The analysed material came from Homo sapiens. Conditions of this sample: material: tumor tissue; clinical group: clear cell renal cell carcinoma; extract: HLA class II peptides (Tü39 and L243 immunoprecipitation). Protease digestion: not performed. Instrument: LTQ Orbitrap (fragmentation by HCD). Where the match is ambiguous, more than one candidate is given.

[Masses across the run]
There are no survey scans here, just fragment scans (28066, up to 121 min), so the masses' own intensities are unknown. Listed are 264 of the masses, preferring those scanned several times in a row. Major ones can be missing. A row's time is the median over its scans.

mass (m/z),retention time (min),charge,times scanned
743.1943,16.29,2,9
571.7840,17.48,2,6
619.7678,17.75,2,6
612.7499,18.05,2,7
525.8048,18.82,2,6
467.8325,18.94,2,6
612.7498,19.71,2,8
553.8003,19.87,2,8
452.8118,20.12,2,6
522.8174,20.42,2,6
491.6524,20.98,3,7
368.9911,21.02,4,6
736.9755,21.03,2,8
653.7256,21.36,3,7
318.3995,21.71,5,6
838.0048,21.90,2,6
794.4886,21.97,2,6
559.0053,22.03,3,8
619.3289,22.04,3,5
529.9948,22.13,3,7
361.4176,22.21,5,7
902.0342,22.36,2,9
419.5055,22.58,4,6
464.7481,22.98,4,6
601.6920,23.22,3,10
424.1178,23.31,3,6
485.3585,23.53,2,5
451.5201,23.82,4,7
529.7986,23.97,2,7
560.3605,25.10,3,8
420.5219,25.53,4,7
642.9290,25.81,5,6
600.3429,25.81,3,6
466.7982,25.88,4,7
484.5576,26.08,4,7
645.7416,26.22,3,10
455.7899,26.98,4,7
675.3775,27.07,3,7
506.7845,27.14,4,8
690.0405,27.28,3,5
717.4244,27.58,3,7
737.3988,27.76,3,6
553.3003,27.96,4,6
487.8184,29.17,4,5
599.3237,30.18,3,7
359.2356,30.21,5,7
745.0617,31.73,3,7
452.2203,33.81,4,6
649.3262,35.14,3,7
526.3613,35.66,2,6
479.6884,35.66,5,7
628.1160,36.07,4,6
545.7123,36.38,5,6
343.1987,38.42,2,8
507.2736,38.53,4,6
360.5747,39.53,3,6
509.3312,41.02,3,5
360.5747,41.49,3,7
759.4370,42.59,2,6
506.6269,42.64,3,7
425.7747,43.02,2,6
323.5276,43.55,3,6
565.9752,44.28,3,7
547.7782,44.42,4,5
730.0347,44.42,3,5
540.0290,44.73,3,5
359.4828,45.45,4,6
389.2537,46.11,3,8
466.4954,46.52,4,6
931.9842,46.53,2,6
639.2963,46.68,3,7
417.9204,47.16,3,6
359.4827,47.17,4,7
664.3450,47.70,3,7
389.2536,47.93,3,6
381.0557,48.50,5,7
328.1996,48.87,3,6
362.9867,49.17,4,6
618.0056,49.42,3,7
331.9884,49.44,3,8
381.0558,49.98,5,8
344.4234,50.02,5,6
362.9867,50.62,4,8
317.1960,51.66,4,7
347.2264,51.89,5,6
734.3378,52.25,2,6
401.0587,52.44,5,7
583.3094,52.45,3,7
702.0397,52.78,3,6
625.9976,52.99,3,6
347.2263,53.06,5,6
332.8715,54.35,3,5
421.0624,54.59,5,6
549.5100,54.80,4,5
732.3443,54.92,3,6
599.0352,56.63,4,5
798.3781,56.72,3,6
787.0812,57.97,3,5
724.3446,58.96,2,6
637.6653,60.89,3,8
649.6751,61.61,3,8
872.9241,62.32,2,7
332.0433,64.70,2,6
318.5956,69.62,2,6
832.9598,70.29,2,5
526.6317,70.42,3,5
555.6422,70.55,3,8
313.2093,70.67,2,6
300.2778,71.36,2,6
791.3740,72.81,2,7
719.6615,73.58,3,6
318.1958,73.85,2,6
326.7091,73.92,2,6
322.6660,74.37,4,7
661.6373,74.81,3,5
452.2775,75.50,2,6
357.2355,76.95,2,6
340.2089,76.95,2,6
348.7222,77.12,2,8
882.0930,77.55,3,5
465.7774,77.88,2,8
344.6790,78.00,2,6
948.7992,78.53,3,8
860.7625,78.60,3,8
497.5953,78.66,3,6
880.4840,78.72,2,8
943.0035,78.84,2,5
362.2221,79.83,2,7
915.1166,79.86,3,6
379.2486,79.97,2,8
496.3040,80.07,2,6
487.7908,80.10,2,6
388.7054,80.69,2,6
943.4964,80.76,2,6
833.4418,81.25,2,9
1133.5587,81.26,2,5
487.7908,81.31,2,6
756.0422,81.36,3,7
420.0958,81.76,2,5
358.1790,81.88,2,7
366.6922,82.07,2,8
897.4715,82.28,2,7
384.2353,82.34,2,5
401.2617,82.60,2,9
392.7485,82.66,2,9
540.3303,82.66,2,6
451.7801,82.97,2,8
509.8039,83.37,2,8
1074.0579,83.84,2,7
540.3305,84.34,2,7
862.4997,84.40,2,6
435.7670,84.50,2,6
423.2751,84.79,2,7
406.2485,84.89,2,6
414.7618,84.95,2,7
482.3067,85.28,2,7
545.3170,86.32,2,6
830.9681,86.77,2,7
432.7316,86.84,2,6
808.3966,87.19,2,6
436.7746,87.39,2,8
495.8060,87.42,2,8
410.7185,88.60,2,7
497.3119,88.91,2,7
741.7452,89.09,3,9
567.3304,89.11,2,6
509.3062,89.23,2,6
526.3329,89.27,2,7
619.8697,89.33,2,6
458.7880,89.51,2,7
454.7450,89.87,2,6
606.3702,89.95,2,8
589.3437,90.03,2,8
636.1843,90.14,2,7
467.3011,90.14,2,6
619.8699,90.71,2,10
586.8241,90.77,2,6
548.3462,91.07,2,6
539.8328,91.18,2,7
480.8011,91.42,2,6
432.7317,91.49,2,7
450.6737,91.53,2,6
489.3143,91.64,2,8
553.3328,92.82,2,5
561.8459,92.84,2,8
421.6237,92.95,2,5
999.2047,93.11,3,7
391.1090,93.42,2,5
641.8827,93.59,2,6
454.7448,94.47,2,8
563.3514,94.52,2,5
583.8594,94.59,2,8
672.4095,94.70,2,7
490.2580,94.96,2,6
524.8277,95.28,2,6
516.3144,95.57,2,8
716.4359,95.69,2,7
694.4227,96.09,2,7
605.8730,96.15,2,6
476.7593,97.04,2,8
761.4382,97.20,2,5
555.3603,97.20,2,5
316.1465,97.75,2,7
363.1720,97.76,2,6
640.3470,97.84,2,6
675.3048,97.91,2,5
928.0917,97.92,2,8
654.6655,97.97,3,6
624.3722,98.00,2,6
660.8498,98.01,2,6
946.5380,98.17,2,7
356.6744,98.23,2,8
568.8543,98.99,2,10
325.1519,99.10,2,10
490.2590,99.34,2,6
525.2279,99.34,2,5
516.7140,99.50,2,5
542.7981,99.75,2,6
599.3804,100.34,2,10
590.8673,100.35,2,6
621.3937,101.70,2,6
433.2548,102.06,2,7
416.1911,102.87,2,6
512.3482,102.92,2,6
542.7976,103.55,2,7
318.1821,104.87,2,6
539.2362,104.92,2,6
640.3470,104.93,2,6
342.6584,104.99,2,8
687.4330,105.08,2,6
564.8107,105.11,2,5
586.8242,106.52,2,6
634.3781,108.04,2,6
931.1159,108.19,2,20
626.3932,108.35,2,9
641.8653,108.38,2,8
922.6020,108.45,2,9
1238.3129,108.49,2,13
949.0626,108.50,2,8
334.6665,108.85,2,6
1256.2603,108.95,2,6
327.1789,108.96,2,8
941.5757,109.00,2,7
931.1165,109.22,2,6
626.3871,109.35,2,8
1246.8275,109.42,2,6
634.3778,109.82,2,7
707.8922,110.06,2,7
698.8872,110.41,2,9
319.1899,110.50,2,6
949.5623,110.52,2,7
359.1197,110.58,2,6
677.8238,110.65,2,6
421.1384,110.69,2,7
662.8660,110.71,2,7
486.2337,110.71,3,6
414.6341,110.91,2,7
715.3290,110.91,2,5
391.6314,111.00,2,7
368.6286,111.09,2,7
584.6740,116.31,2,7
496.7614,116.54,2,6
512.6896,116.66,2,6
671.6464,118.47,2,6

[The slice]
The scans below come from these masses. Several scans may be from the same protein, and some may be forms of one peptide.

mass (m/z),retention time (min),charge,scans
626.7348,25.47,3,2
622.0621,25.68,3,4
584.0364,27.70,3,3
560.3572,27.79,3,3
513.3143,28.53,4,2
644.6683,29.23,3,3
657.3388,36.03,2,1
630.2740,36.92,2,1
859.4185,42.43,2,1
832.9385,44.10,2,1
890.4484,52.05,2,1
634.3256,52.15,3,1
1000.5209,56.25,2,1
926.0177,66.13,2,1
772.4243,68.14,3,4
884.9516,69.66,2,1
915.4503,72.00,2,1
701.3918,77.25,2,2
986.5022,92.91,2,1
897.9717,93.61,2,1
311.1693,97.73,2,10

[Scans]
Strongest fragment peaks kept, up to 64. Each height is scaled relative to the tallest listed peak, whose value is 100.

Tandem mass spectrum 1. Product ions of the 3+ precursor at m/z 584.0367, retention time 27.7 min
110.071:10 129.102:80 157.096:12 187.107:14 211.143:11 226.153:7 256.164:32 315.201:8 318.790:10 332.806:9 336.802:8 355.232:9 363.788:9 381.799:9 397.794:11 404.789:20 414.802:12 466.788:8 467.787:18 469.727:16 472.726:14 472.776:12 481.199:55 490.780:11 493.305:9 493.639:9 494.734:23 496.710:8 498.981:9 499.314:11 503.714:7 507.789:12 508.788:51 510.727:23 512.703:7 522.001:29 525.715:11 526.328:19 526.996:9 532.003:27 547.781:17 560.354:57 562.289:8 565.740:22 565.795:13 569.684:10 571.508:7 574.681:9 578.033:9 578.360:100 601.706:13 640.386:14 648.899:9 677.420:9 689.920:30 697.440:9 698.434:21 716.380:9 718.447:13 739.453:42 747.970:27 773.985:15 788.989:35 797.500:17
Best match: GVVVVIKRRSGQRKPA
Confidence: 90%
Peaks accounted for: a2 at 129.10, b2 at 157.10, y2 at 187.11, internal KP at 226.15, b3 at 256.16, y3 at 315.20, b4 at 355.23, y13+++ at 498.98, y13+++ isotope at 499.31, y14+++ at 532.00, precursor-H2O+++ at 578.03, precursor-NH3+++ at 578.36, y11-NH3++ at 640.39, y11++ at 648.90, y12-NH3++ at 689.92, y12++ at 698.43, b13++ at 718.45, y13-NH3++ at 739.45, y13++ at 747.97, b14-NH3++ at 773.99, y14-NH3++ at 788.99, y14++ at 797.50

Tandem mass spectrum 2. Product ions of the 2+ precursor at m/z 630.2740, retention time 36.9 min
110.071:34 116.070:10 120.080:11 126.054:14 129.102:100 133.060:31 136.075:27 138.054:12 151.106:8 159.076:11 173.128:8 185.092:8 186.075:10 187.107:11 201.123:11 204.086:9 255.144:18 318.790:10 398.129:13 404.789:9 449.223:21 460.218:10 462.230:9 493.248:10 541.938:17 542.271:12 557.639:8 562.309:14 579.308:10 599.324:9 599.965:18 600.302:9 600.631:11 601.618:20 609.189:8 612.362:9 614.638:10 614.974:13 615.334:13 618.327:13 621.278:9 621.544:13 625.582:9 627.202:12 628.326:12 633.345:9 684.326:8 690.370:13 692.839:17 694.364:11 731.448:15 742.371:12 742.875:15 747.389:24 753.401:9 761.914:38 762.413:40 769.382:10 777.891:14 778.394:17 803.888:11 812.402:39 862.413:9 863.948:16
Best match: (pyro)-QGGDGDGGALGHHV
Confidence: 99%
Peaks accounted for: Imm-H at 110.07, y2 at 255.14, b5 at 398.13, y4 at 449.22, y10++ at 460.22, y5 at 562.31, b8-H2O at 609.19, b8 at 627.20, y6 at 633.35, y7 at 690.37, y8 at 747.39, y9 at 862.41

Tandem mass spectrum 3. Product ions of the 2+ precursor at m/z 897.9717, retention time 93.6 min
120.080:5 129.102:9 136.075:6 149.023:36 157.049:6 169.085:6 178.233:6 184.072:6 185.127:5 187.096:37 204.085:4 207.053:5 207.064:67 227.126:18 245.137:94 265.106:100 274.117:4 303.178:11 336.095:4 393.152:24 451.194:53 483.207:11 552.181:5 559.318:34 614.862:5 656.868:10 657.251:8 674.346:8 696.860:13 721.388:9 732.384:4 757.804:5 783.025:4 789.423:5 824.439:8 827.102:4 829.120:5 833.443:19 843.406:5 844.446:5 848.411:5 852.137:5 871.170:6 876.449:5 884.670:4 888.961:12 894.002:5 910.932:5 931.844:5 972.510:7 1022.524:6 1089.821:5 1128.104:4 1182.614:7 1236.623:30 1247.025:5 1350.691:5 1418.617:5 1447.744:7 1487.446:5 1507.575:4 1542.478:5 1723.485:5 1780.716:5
Best match: (pyro)-QLEELARQAVDRALAE
Confidence: 99%
Peaks accounted for: b4 at 483.21, y5 at 559.32, y12++ at 656.87, y6 at 674.35, b12++ at 696.86, y13++ at 721.39, b13++ at 732.38, b15++ at 824.44, y15-H2O++ at 833.44, y8 at 844.45, precursor-H2O++ at 888.96, y9 at 972.51, b9 at 1022.52, y11-NH3 at 1182.61, b11 at 1236.62

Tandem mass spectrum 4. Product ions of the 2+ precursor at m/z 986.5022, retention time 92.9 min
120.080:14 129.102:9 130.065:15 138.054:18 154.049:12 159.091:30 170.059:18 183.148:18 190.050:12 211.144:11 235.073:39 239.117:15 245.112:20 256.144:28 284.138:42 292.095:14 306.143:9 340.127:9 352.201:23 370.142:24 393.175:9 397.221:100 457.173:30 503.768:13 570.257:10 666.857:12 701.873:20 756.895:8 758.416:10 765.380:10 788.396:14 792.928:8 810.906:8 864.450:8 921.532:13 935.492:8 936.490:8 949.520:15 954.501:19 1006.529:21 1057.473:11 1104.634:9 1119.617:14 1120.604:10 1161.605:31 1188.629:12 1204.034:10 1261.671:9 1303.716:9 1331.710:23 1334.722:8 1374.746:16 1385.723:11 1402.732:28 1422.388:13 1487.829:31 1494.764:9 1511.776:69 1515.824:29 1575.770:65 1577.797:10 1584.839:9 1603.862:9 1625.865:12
Best match: WPIPGERIPDVAALSM(ox)GF
Confidence: 90%
Peaks accounted for: Imm-F at 120.08, Imm-W at 159.09, internal PI-CO at 183.15, internal PI at 211.14, internal SM(ox) at 235.07, a2 at 256.14, b2 at 284.14, internal SM(ox)G at 292.10, y3-CH4SO at 306.14, y3 at 370.14, y4-CH4SO at 393.18, b3 at 397.22, y4 at 457.17, y5 at 570.26, b13++ at 701.87, b14++ at 758.42, y15++ at 788.40, b15-H2O++ at 792.93, a8 at 921.53, b8 at 949.52, precursor-CH4SO++ at 954.50, b10 at 1161.61, a12 at 1303.72, b12 at 1331.71, a13 at 1374.75, b13-NH3 at 1385.72, b13 at 1402.73, a14 at 1487.83, y15-CH4SO at 1511.78, b14 at 1515.82, y15 at 1575.77, b15-H2O at 1584.84

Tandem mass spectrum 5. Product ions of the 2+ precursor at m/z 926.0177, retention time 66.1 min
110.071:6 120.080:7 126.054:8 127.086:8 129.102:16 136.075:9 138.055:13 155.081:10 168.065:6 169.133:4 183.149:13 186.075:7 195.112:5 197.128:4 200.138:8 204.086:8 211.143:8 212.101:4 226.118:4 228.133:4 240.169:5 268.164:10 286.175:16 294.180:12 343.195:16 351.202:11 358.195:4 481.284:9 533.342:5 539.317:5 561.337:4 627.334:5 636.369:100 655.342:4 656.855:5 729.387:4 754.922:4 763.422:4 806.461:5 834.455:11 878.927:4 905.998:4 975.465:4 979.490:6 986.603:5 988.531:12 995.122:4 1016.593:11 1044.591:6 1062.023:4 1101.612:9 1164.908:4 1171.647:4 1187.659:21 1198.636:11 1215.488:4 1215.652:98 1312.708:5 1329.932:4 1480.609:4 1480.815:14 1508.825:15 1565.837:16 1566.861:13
Best match: NLPRPGQAPIGNPPVGPIG
Confidence: 99%
Peaks accounted for: internal PG-CO at 127.09, internal PG at 155.08, internal PV-CO at 169.13, internal LP-CO at 183.15, internal PP at 195.11, internal PV at 197.13, a2 at 200.14, internal LP at 211.14, internal NP at 212.10, b2 at 228.13, y3-H2O at 268.16, y3 at 286.18, internal PPV at 294.18, y4 at 343.20, internal PPVG at 351.20, b4 at 481.28, y6 at 539.32, internal PPVGPI at 561.34, y7 at 636.37, b13++ at 656.86, b15++ at 754.92, b7 at 763.42, a8 at 806.46, b8 at 834.46, a10 at 1016.59, b10 at 1044.59, b11 at 1101.61, a12 at 1187.66, b12-NH3 at 1198.64, b12 at 1215.65, b13 at 1312.71, b15 at 1508.83, b16 at 1565.84

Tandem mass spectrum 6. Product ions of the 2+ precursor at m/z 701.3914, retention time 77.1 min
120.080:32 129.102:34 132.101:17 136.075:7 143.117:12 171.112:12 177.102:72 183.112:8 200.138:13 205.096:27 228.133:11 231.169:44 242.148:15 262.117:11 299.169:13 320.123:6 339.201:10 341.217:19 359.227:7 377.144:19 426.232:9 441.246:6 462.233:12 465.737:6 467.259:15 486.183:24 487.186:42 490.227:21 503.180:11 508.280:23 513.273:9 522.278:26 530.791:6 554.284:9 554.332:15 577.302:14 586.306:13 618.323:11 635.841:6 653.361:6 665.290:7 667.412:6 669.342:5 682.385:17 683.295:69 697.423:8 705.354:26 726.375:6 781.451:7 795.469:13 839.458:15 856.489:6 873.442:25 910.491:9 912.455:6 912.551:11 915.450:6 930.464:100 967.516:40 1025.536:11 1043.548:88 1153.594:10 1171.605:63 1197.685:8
Best match: GFGDLKSPAGLQVL
Confidence: 99%
Peaks accounted for: Imm-F at 120.08, y1 at 132.10, internal GL-CO at 143.12, internal GL at 171.11, a2 at 177.10, internal QV-CO at 200.14, b2 at 205.10, internal QV at 228.13, y2 at 231.17, internal LQ at 242.15, b3 at 262.12, internal GLQ at 299.17, internal FGD at 320.12, internal PAGL at 339.20, y3-H2O at 341.22, y3 at 359.23, b4 at 377.14, a5 at 462.23, b10++ at 465.74, internal PAGLQ at 467.26, b5 at 490.23, b11-H2O++ at 513.27, b11++ at 522.28, b12-H2O++ at 577.30, b12++ at 586.31, b6 at 618.32, b13++ at 635.84, y7 at 697.42, b7 at 705.35, b9 at 873.44, b10-H2O at 912.46, y9 at 912.55, b10 at 930.46, b11-H2O at 1025.54, b11 at 1043.55, b12-H2O at 1153.59, b12 at 1171.61, y12 at 1197.69

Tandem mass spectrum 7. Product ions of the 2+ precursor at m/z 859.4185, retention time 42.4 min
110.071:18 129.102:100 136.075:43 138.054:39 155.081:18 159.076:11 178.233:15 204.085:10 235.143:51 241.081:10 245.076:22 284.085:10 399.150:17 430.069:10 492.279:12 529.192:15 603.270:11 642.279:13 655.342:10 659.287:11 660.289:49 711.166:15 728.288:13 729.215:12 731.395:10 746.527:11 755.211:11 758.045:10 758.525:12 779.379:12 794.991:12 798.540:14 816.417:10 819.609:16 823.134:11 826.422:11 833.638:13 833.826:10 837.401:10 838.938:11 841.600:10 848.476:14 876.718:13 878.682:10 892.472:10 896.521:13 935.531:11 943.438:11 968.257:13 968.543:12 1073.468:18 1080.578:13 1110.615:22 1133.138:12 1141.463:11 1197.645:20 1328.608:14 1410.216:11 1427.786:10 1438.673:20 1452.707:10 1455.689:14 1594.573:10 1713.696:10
Best match: YVKTYKIDVSSNGED
Confidence: 90%
Peaks accounted for: Imm-Y at 136.08, a2 at 235.14, y2-H2O at 245.08, b4 at 492.28, b5 at 655.34, b7 at 896.52, b9 at 1110.62, b10 at 1197.65, y13-NH3 at 1438.67, y13 at 1455.69

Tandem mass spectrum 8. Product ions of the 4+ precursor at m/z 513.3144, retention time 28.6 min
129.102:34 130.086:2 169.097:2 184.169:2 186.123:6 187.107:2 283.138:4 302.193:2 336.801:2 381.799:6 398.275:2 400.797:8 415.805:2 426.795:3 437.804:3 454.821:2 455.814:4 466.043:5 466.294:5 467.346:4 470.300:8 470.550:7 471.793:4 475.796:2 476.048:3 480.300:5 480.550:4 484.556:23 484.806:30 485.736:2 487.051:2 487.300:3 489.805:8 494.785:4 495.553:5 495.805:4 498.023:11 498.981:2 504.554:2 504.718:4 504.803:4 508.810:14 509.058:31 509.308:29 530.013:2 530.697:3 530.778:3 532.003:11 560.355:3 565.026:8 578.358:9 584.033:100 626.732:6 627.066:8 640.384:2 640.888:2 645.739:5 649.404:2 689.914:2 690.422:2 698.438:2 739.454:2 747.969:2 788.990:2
Compared with scan 1, this peptide measures about 300.14 Da heavier. Recurring here: scan 1's y2, y12++, y13++, y13+++ and y14+++.
Best match: DGKGVVVVIKRRSGQRKPA
Confidence: 90%
Peaks accounted for: y2-H2O at 169.10, internal GK at 186.12, y2 at 187.11, b3-H2O at 283.14, y17++++ at 470.30, y17++++ isotope at 470.55, y18++++ at 484.56, y18++++ isotope at 484.81, b10-NH3++ at 489.81, y13+++ at 498.98, precursor-H2O++++ at 508.81, precursor-NH3++++ at 509.06, precursor-NH3++++ isotope at 509.31, y14+++ at 532.00, y15+++ at 565.03, y16+++ at 584.03, y17+++ at 626.73, y17+++ isotope at 627.07, y11-NH3++ at 640.38, y11-NH3++ isotope at 640.89, y18+++ at 645.74, y12-NH3++ at 689.91, y12++ at 698.44, y13-NH3++ at 739.45, y13++ at 747.97, y14-NH3++ at 788.99

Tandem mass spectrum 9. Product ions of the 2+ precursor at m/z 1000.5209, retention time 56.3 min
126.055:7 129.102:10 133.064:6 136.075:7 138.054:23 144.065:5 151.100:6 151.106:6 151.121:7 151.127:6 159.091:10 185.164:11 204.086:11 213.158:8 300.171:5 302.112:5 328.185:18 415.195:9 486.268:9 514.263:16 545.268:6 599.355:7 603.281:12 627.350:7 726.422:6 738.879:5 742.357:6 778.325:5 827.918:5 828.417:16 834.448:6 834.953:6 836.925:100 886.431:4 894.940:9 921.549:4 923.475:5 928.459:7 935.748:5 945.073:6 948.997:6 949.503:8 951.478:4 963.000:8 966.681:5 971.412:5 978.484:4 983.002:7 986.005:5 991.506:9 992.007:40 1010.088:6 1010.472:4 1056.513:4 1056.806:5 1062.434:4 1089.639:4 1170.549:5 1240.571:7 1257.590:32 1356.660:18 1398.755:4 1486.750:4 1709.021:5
Best match: VIDWLVSNQSVRNRQEG
Confidence: 99%
Peaks accounted for: Imm-W at 159.09, a2 at 185.16, b2 at 213.16, internal WL at 300.17, internal DW at 302.11, b3 at 328.19, internal IDW at 415.20, a4 at 486.27, b4 at 514.26, a5 at 599.36, y5 at 603.28, b5 at 627.35, b6 at 726.42, y6-NH3 at 742.36, y14-H2O++ at 827.92, y14-NH3++ at 828.42, b14++ at 834.45, b14++ isotope at 834.95, y14++ at 836.93, y8-NH3 at 928.46, b16++ at 963.00, precursor-H2O++ at 991.51, precursor-NH3++ at 992.01, y9-NH3 at 1056.51, y10-NH3 at 1170.55, y11-NH3 at 1257.59, y12-NH3 at 1356.66

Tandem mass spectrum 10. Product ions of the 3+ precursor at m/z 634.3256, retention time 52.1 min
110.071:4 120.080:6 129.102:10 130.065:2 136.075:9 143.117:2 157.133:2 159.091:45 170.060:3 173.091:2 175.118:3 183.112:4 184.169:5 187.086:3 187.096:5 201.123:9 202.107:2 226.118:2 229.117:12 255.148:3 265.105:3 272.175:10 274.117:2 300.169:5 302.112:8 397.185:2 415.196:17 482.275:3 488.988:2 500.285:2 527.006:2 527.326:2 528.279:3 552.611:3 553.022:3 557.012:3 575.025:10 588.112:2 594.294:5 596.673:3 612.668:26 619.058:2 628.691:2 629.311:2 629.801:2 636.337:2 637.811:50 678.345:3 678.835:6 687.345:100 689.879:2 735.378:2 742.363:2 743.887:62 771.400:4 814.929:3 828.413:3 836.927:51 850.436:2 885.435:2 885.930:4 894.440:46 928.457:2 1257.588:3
Against scan 9, this peptide measures about 99.07 Da lighter. Recurring here: that scan's y14++. Moved by the same mass: scan 9's b3 to 229.12 (b2 here), b4 to 415.20 (b3 here), b5 to 528.28 (b4 here).
Best match: IDWLVSNQSVRNRQEG
Confidence: 90%
Peaks accounted for: Imm-W at 159.09, a2 at 201.12, b2 at 229.12, internal WL-CO at 272.18, internal DW-CO at 274.12, internal WL at 300.17, internal DW at 302.11, b3-H2O at 397.19, b3 at 415.20, a4 at 500.29, b4 at 528.28, y10++ at 594.29, y11++ at 637.81, y12-H2O++ at 678.35, y12-NH3++ at 678.84, y12++ at 687.35, y13-NH3++ at 735.38, y6-NH3 at 742.36, y13++ at 743.89, y14++ at 836.93, y15-H2O++ at 885.44, y15-NH3++ at 885.93, y15++ at 894.44, y8-NH3 at 928.46, y11-NH3 at 1257.59

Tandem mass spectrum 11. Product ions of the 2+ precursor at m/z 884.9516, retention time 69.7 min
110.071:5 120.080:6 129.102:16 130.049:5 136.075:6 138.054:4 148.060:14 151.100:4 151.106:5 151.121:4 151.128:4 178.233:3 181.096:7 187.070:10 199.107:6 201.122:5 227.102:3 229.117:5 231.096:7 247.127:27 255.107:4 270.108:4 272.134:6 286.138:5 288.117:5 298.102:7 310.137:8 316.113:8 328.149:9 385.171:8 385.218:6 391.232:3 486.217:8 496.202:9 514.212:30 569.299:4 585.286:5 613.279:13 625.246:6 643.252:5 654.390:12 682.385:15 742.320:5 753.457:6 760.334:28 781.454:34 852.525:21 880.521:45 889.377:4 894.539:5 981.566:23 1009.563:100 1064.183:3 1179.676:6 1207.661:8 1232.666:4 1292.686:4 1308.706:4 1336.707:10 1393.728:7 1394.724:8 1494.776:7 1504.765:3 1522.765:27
Best match: DRLPSIVVEPTEGEVE
Confidence: 99%
Peaks accounted for: y1-H2O at 130.05, y1 at 148.06, internal PT-H2O at 181.10, internal EG at 187.07, internal PT at 199.11, internal SI at 201.12, internal EP at 227.10, y2-H2O at 229.12, internal TE at 231.10, y2 at 247.13, b2-NH3 at 255.11, internal TEG-H2O at 270.11, b2 at 272.13, internal GEV at 286.14, internal TEG at 288.12, internal EGE-H2O at 298.10, internal EPT-H2O at 310.14, internal EGE at 316.11, internal EPT at 328.15, internal PTEG at 385.17, b3 at 385.22, internal PTEGE at 514.21, b5 at 569.30, internal PTEGEV at 613.28, a6 at 654.39, b6 at 682.39, y7-H2O at 742.32, a7 at 753.46, y7 at 760.33, b7 at 781.45, a8 at 852.53, b8 at 880.52, y8 at 889.38, a9 at 981.57, b9 at 1009.56, a11 at 1179.68, b11 at 1207.66, a12 at 1308.71, b12 at 1336.71, b13 at 1393.73, b13 isotope at 1394.72, a14 at 1494.78, b14-H2O at 1504.77, b14 at 1522.77

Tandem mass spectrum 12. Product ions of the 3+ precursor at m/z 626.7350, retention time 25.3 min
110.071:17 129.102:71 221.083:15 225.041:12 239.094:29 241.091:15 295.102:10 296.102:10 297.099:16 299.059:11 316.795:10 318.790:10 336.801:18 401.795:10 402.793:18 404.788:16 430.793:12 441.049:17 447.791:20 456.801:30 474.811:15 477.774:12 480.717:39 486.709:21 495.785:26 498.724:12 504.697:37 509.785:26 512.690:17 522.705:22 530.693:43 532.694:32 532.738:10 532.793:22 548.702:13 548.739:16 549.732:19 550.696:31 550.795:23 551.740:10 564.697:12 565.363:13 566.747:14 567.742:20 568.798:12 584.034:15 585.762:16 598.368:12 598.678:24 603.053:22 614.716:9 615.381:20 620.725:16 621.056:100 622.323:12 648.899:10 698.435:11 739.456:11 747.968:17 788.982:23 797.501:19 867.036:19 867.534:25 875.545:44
Relative to scan 1, the neutral mass is about 128.09 Da heavier. The peaks in common include that scan's y11++, y12++, y13++ and y14++.
Best match: KGVVVVIKRRSGQRKPA
Confidence: 90%
Peaks accounted for: b6-NH3 at 565.36, y16+++ at 584.03, precursor-H2O+++ at 620.73, precursor-NH3+++ at 621.06, y11++ at 648.90, y12++ at 698.44, y13-NH3++ at 739.46, y13++ at 747.97, y14-NH3++ at 788.98, y14++ at 797.50, y16-NH3++ at 867.04, y16-NH3++ isotope at 867.53, y16++ at 875.55

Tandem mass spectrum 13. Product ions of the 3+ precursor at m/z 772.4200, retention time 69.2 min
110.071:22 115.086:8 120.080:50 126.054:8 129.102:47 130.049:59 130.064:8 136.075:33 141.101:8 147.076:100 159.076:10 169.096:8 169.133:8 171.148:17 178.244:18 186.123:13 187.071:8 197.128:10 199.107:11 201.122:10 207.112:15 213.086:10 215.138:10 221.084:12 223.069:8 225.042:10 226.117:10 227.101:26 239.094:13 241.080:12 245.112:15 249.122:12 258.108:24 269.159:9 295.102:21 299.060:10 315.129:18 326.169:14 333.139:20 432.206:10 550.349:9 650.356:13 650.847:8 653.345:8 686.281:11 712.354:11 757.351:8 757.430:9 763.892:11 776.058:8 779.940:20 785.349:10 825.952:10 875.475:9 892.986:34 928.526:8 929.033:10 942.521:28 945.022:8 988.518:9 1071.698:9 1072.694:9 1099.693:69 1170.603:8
Best match: VVGKFSIRLVPNM(ox)TPEVVGEQ
Confidence: 90%
Peaks accounted for: Imm-F at 120.08, y1-NH3 at 130.05, y1 at 147.08, internal GE-CO at 159.08, internal VP-CO at 169.13, a2 at 171.15, internal GK at 186.12, internal GE at 187.07, internal VP at 197.13, internal TP at 199.11, internal SI at 201.12, internal PE at 227.10, y2-H2O at 258.11, y3-H2O at 315.13, internal PEV at 326.17, y3 at 333.14, y4 at 432.21, b10++ at 550.35, internal PNM(ox)TPE at 686.28, b14++ at 779.94, b16++ at 892.99, b17++ at 942.52, a10 at 1071.70, a10 isotope at 1072.69, b10 at 1099.69

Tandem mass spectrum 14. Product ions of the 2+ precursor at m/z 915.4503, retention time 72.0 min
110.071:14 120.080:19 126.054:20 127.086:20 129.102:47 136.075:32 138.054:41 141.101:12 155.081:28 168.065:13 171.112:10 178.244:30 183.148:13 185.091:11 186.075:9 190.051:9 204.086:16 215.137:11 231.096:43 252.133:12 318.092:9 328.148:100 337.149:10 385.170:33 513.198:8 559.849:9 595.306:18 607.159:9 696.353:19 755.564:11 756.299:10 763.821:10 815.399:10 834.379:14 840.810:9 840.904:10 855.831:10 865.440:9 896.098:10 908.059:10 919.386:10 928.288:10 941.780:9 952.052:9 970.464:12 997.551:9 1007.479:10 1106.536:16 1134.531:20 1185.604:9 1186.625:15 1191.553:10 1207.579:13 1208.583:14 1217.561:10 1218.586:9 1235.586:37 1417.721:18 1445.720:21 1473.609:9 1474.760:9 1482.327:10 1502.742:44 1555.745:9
Best match: DSDVEVYRAVTPLGPPD
Confidence: 90%
Peaks accounted for: Imm-Y at 136.08, y2 at 231.10, internal GPP at 252.13, b3 at 318.09, y3 at 328.15, y4 at 385.17, y6 at 595.31, y7 at 696.35, a10 at 1106.54, b10 at 1134.53, b11 at 1235.59, a13 at 1417.72, b13 at 1445.72, b14 at 1502.74

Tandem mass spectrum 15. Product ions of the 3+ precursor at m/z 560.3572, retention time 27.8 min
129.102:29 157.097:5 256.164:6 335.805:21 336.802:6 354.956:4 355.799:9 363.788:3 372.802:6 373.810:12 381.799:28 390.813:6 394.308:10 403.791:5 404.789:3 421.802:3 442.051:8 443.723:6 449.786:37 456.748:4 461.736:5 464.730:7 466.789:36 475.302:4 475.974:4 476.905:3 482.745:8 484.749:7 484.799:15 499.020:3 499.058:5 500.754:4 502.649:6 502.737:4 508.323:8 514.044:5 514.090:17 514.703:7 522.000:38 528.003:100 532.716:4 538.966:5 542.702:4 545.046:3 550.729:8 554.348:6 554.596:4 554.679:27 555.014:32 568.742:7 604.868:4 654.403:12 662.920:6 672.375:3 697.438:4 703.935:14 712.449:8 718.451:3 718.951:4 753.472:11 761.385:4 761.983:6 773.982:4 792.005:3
Relative to scan 1, the neutral mass is about 71.04 Da lighter. Recurring here: scan 1's b2, b3 and b13++. Shifted by that mass, divided by the ion's charge: that scan's y12++ to 662.92 (y11++ here), y13++ to 712.45 (y12++ here), y13+++ to 475.30 (y12+++ here), y14++ to 761.98 (y13++ here), y14+++ to 508.32 (y13+++ here).
Best match: GVVVVIKRRSGQRKP
Confidence: 90%
Peaks accounted for: a2 at 129.10, b2 at 157.10, b3 at 256.16, y12+++ at 475.30, y13+++ at 508.32, precursor-H2O+++ at 554.35, precursor-NH3+++ at 554.68, precursor-NH3+++ isotope at 555.01, y10-NH3++ at 604.87, y11-NH3++ at 654.40, y11++ at 662.92, y6 at 672.38, y12-NH3++ at 703.94, y12++ at 712.45, b13++ at 718.45, b13++ isotope at 718.95, y13-NH3++ at 753.47, y13++ at 761.98, b14-NH3++ at 773.98

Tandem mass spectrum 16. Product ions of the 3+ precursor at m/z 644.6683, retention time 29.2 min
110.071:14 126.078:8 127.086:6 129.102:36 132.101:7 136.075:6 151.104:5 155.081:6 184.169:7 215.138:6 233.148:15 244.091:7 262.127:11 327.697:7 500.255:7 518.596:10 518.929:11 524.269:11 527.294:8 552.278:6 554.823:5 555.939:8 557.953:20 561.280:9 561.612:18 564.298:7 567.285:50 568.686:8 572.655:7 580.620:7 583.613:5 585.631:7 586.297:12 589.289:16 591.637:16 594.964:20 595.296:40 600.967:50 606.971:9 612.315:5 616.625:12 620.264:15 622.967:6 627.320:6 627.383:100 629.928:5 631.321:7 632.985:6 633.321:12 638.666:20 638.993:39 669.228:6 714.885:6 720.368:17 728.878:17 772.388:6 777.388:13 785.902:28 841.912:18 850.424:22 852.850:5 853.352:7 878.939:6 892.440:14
Best match: NARRRESEKSLENETL
Confidence: 90%
Peaks accounted for: y1 at 132.10, y2-H2O at 215.14, y2 at 233.15, b5++ at 327.70, b8++ at 500.26, b9++ at 564.30, precursor-H2O+++ at 638.67, precursor-NH3+++ at 638.99, b12-NH3++ at 720.37, b12++ at 728.88, b13-NH3++ at 777.39, b13++ at 785.90, b14-NH3++ at 841.91, b14++ at 850.42, b15-NH3++ at 892.44

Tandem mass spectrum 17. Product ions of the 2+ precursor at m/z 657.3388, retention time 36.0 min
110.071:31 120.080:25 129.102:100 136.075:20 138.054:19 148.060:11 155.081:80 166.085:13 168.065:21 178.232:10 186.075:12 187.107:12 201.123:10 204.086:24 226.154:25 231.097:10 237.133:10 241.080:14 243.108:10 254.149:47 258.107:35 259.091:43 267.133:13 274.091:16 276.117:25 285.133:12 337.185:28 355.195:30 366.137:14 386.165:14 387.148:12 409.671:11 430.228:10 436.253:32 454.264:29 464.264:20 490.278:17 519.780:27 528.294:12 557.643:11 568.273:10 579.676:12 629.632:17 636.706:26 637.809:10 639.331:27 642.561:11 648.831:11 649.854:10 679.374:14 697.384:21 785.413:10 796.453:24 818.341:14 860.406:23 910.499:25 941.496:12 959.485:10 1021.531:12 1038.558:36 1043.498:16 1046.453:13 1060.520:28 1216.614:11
Best match: PGVTVKDVNQQE
Confidence: 99%
Peaks accounted for: y1 at 148.06, b2 at 155.08, internal VT at 201.12, a3 at 226.15, internal NQ at 243.11, b3 at 254.15, y2-H2O at 258.11, y2-NH3 at 259.09, y2 at 276.12, b4-H2O at 337.19, b4 at 355.20, y3-H2O at 386.17, y3-NH3 at 387.15, b5-H2O at 436.25, b5 at 454.26, b10++ at 519.78, b7-H2O at 679.37, b7 at 697.38, b8 at 796.45, y7 at 860.41, b9 at 910.50, b10-NH3 at 1021.53, b10 at 1038.56, y9-NH3 at 1043.50, y9 at 1060.52, y11 at 1216.61

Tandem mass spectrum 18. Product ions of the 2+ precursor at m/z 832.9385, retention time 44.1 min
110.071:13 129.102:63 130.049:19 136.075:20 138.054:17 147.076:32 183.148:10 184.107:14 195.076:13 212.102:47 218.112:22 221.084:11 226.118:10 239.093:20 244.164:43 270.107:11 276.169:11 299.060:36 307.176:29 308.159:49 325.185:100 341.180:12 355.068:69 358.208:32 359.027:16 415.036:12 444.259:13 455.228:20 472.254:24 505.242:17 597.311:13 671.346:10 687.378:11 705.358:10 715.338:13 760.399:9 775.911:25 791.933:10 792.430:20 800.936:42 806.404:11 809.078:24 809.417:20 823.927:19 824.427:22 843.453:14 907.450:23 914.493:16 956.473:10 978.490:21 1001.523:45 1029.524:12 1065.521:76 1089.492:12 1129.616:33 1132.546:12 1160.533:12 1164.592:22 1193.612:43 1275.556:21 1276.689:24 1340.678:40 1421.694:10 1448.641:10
Best match: NPLFKSATTTVM(ox)NPK
Confidence: 99%
Peaks accounted for: y1-H2O at 129.10, a2 at 184.11, b2-NH3 at 195.08, b2 at 212.10, y2 at 244.16, internal FK at 276.17, b3-H2O at 307.18, b3-NH3 at 308.16, b3 at 325.19, y3-NH3 at 341.18, y3 at 358.21, a4 at 444.26, b4-NH3 at 455.23, b4 at 472.25, y4 at 505.24, y11++ at 597.31, b6 at 687.38, y6 at 705.36, y14++ at 775.91, precursor-CH4SO++ at 800.94, y7 at 806.40, precursor-H2O++ at 823.93, precursor-NH3++ at 824.43, y8-CH4SO at 843.45, y8 at 907.45, y9-CH4SO at 914.49, y9 at 978.49, y10-CH4SO at 1001.52, y10 at 1065.52, y11-CH4SO at 1129.62, y11 at 1193.61, y12-CH4SO at 1276.69, y12 at 1340.68, b13 at 1421.69

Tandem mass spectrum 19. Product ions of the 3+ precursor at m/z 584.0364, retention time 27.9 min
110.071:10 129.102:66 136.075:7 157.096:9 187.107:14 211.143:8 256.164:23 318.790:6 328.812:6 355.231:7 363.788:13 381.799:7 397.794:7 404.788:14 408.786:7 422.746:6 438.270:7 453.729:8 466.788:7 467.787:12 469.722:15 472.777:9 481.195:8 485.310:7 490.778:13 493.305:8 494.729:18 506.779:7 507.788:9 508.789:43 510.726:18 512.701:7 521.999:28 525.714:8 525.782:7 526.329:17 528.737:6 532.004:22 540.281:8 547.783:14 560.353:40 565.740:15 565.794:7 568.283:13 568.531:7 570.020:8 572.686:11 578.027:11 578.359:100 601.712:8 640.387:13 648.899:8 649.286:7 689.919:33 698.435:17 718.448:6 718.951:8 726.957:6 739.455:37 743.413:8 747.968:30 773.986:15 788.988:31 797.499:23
The same precursor as scan 1 and at about the same time. Shared peaks include that scan's b4, b13++, y2, y11++, y12++, y13++, y14++ and y14+++.
Best match: GVVVVIKRRSGQRKPA
Confidence: 90%
Peaks accounted for: a2 at 129.10, b2 at 157.10, y2 at 187.11, b3 at 256.16, b4 at 355.23, y14+++ at 532.00, precursor-H2O+++ at 578.03, precursor-NH3+++ at 578.36, y11-NH3++ at 640.39, y11++ at 648.90, y12-NH3++ at 689.92, y12++ at 698.44, b13++ at 718.45, b13++ isotope at 718.95, y13-NH3++ at 739.46, y7 at 743.41, y13++ at 747.97, b14-NH3++ at 773.99, y14-NH3++ at 788.99, y14++ at 797.50

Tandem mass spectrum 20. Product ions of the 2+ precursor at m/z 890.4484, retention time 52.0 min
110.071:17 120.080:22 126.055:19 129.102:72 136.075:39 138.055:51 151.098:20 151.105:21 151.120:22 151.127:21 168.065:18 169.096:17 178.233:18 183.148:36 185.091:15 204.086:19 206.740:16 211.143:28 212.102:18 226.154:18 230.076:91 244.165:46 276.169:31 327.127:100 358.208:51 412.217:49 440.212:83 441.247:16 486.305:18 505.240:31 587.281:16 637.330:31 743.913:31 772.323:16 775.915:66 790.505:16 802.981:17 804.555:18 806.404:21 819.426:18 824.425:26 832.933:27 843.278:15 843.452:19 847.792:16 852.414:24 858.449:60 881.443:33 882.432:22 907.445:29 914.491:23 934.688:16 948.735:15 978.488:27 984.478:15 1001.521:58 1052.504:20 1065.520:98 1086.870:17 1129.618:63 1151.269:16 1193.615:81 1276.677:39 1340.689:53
Relative to scan 18, the neutral mass is about 115.02 Da heavier. Shared peaks include that scan's y4, y7, y8, y9, y10, y11, y12 and y14++. Moved by the same mass: scan 18's b2 to 327.13 (b3 here), b3 to 440.21 (b4 here), b4 to 587.28 (b5 here).
Best match: DNPLFKSATTTVM(ox)NPK
Confidence: 99%
Peaks accounted for: Imm-F at 120.08, y1-H2O at 129.10, internal PL-CO at 183.15, internal PL at 211.14, internal NP at 212.10, y2-H2O at 226.15, b2 at 230.08, y2 at 244.17, internal FK at 276.17, b3 at 327.13, y3 at 358.21, a4 at 412.22, b4 at 440.21, y4-CH4SO at 441.25, internal PLFK at 486.31, y4 at 505.24, b5 at 587.28, y14-CH4SO++ at 743.91, y14++ at 775.92, y7 at 806.40, y15-NH3++ at 824.43, y15++ at 832.93, y8-CH4SO at 843.45, precursor-CH4SO++ at 858.45, precursor-H2O++ at 881.44, y8 at 907.45, y9-CH4SO at 914.49, y9 at 978.49, y10-CH4SO at 1001.52, y10 at 1065.52, y11-CH4SO at 1129.62, y11 at 1193.62, y12-CH4SO at 1276.68, y12 at 1340.69

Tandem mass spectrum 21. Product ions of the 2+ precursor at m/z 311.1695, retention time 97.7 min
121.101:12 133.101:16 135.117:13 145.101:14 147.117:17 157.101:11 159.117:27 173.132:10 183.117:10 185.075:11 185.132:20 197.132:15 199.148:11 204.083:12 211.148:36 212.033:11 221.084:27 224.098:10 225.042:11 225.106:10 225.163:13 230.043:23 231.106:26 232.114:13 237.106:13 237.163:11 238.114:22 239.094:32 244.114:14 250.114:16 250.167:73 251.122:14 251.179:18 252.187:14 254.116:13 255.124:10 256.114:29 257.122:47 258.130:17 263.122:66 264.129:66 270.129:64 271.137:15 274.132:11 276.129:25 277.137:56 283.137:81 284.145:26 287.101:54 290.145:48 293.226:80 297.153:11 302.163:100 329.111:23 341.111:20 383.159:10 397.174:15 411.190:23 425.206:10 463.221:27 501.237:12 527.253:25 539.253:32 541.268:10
Best match: unassigned

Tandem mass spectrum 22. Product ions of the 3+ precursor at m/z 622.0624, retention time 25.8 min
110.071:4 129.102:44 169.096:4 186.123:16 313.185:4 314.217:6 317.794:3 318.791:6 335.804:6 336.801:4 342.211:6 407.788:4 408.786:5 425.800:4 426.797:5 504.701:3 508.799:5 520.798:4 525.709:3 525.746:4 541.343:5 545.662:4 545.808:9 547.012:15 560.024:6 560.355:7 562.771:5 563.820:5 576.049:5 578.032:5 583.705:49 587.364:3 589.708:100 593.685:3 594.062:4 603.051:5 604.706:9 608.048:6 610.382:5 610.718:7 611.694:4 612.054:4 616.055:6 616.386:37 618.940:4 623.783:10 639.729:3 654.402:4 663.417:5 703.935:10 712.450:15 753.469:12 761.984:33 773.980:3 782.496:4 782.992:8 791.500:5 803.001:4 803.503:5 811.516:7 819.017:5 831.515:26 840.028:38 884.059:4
Compared with scan 15, the neutral mass is about 185.12 Da heavier. Shared peaks include scan 15's y12++ and y13++. Moved by the same mass: scan 15's b2 to 342.21 (b4 here).
Best match: GKGVVVVIKRRSGQRKP
Confidence: 90%
Peaks accounted for: b2-NH3 at 169.10, b2 at 186.12, a4 at 314.22, b4 at 342.21, y14+++ at 541.34, y15+++ at 560.36, y16+++ at 603.05, precursor-H2O+++ at 616.06, precursor-NH3+++ at 616.39, y11-NH3++ at 654.40, y12-NH3++ at 703.94, y12++ at 712.45, y13-NH3++ at 753.47, y13++ at 761.98, y14-NH3++ at 803.00, y14-NH3++ isotope at 803.50, y14++ at 811.52, y15-NH3++ at 831.52, y15++ at 840.03

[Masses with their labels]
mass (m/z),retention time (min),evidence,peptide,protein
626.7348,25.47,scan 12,KGVVVVIKRRSGQRKPA,RPL28
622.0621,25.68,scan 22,GKGVVVVIKRRSGQRKP,RPL28
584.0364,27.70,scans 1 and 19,GVVVVIKRRSGQRKPA,RPL28
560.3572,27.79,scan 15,GVVVVIKRRSGQRKP,RPL28
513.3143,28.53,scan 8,DGKGVVVVIKRRSGQRKPA,RPL28
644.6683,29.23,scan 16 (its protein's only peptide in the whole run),NARRRESEKSLENETL,EIF4B (rests on one peptide)
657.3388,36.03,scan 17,PGVTVKDVNQQE,RPS19
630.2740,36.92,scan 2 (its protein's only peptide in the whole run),(pyro)-QGGDGDGGALGHHV,SEPTIN2 (rests on one peptide)
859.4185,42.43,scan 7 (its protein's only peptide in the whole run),YVKTYKIDVSSNGED,NRP1 (rests on one peptide)
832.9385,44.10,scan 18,NPLFKSATTTVM(ox)NPK,ITGB2
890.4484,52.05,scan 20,DNPLFKSATTTVM(ox)NPK,ITGB2
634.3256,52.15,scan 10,IDWLVSNQSVRNRQEG,PLEK
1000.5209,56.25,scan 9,VIDWLVSNQSVRNRQEG,PLEK
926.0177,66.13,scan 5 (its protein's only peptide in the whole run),NLPRPGQAPIGNPPVGPIG,ZNF207 (rests on one peptide)
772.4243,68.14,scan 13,VVGKFSIRLVPNM(ox)TPEVVGEQ,CNDP2
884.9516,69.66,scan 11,DRLPSIVVEPTEGEVE,LBH
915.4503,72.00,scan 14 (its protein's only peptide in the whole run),DSDVEVYRAVTPLGPPD,HLA-DQB1 (rests on one peptide)
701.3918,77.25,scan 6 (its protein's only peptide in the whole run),GFGDLKSPAGLQVL,EEF1B2 (rests on one peptide)
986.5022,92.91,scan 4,WPIPGERIPDVAALSM(ox)GF,ATP6AP2
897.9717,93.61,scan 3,(pyro)-QLEELARQAVDRALAE,GSS
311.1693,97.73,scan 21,not assigned,-

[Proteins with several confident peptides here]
- Scans 1, 8, 12, 15, 19 and 22: 5 peptides of Large ribosomal subunit protein eL28 (RPL28, P46779). These scans cover residues 56-74 of its 137 residues.
- Scans 9 and 10: 2 peptides of Pleckstrin (PLEK, P08567). These scans cover residues 161-177 of its 350 residues.
- Scans 18 and 20: 2 peptides of Integrin beta-2 (ITGB2, P05107). These scans cover residues 750-765 of its 769 residues.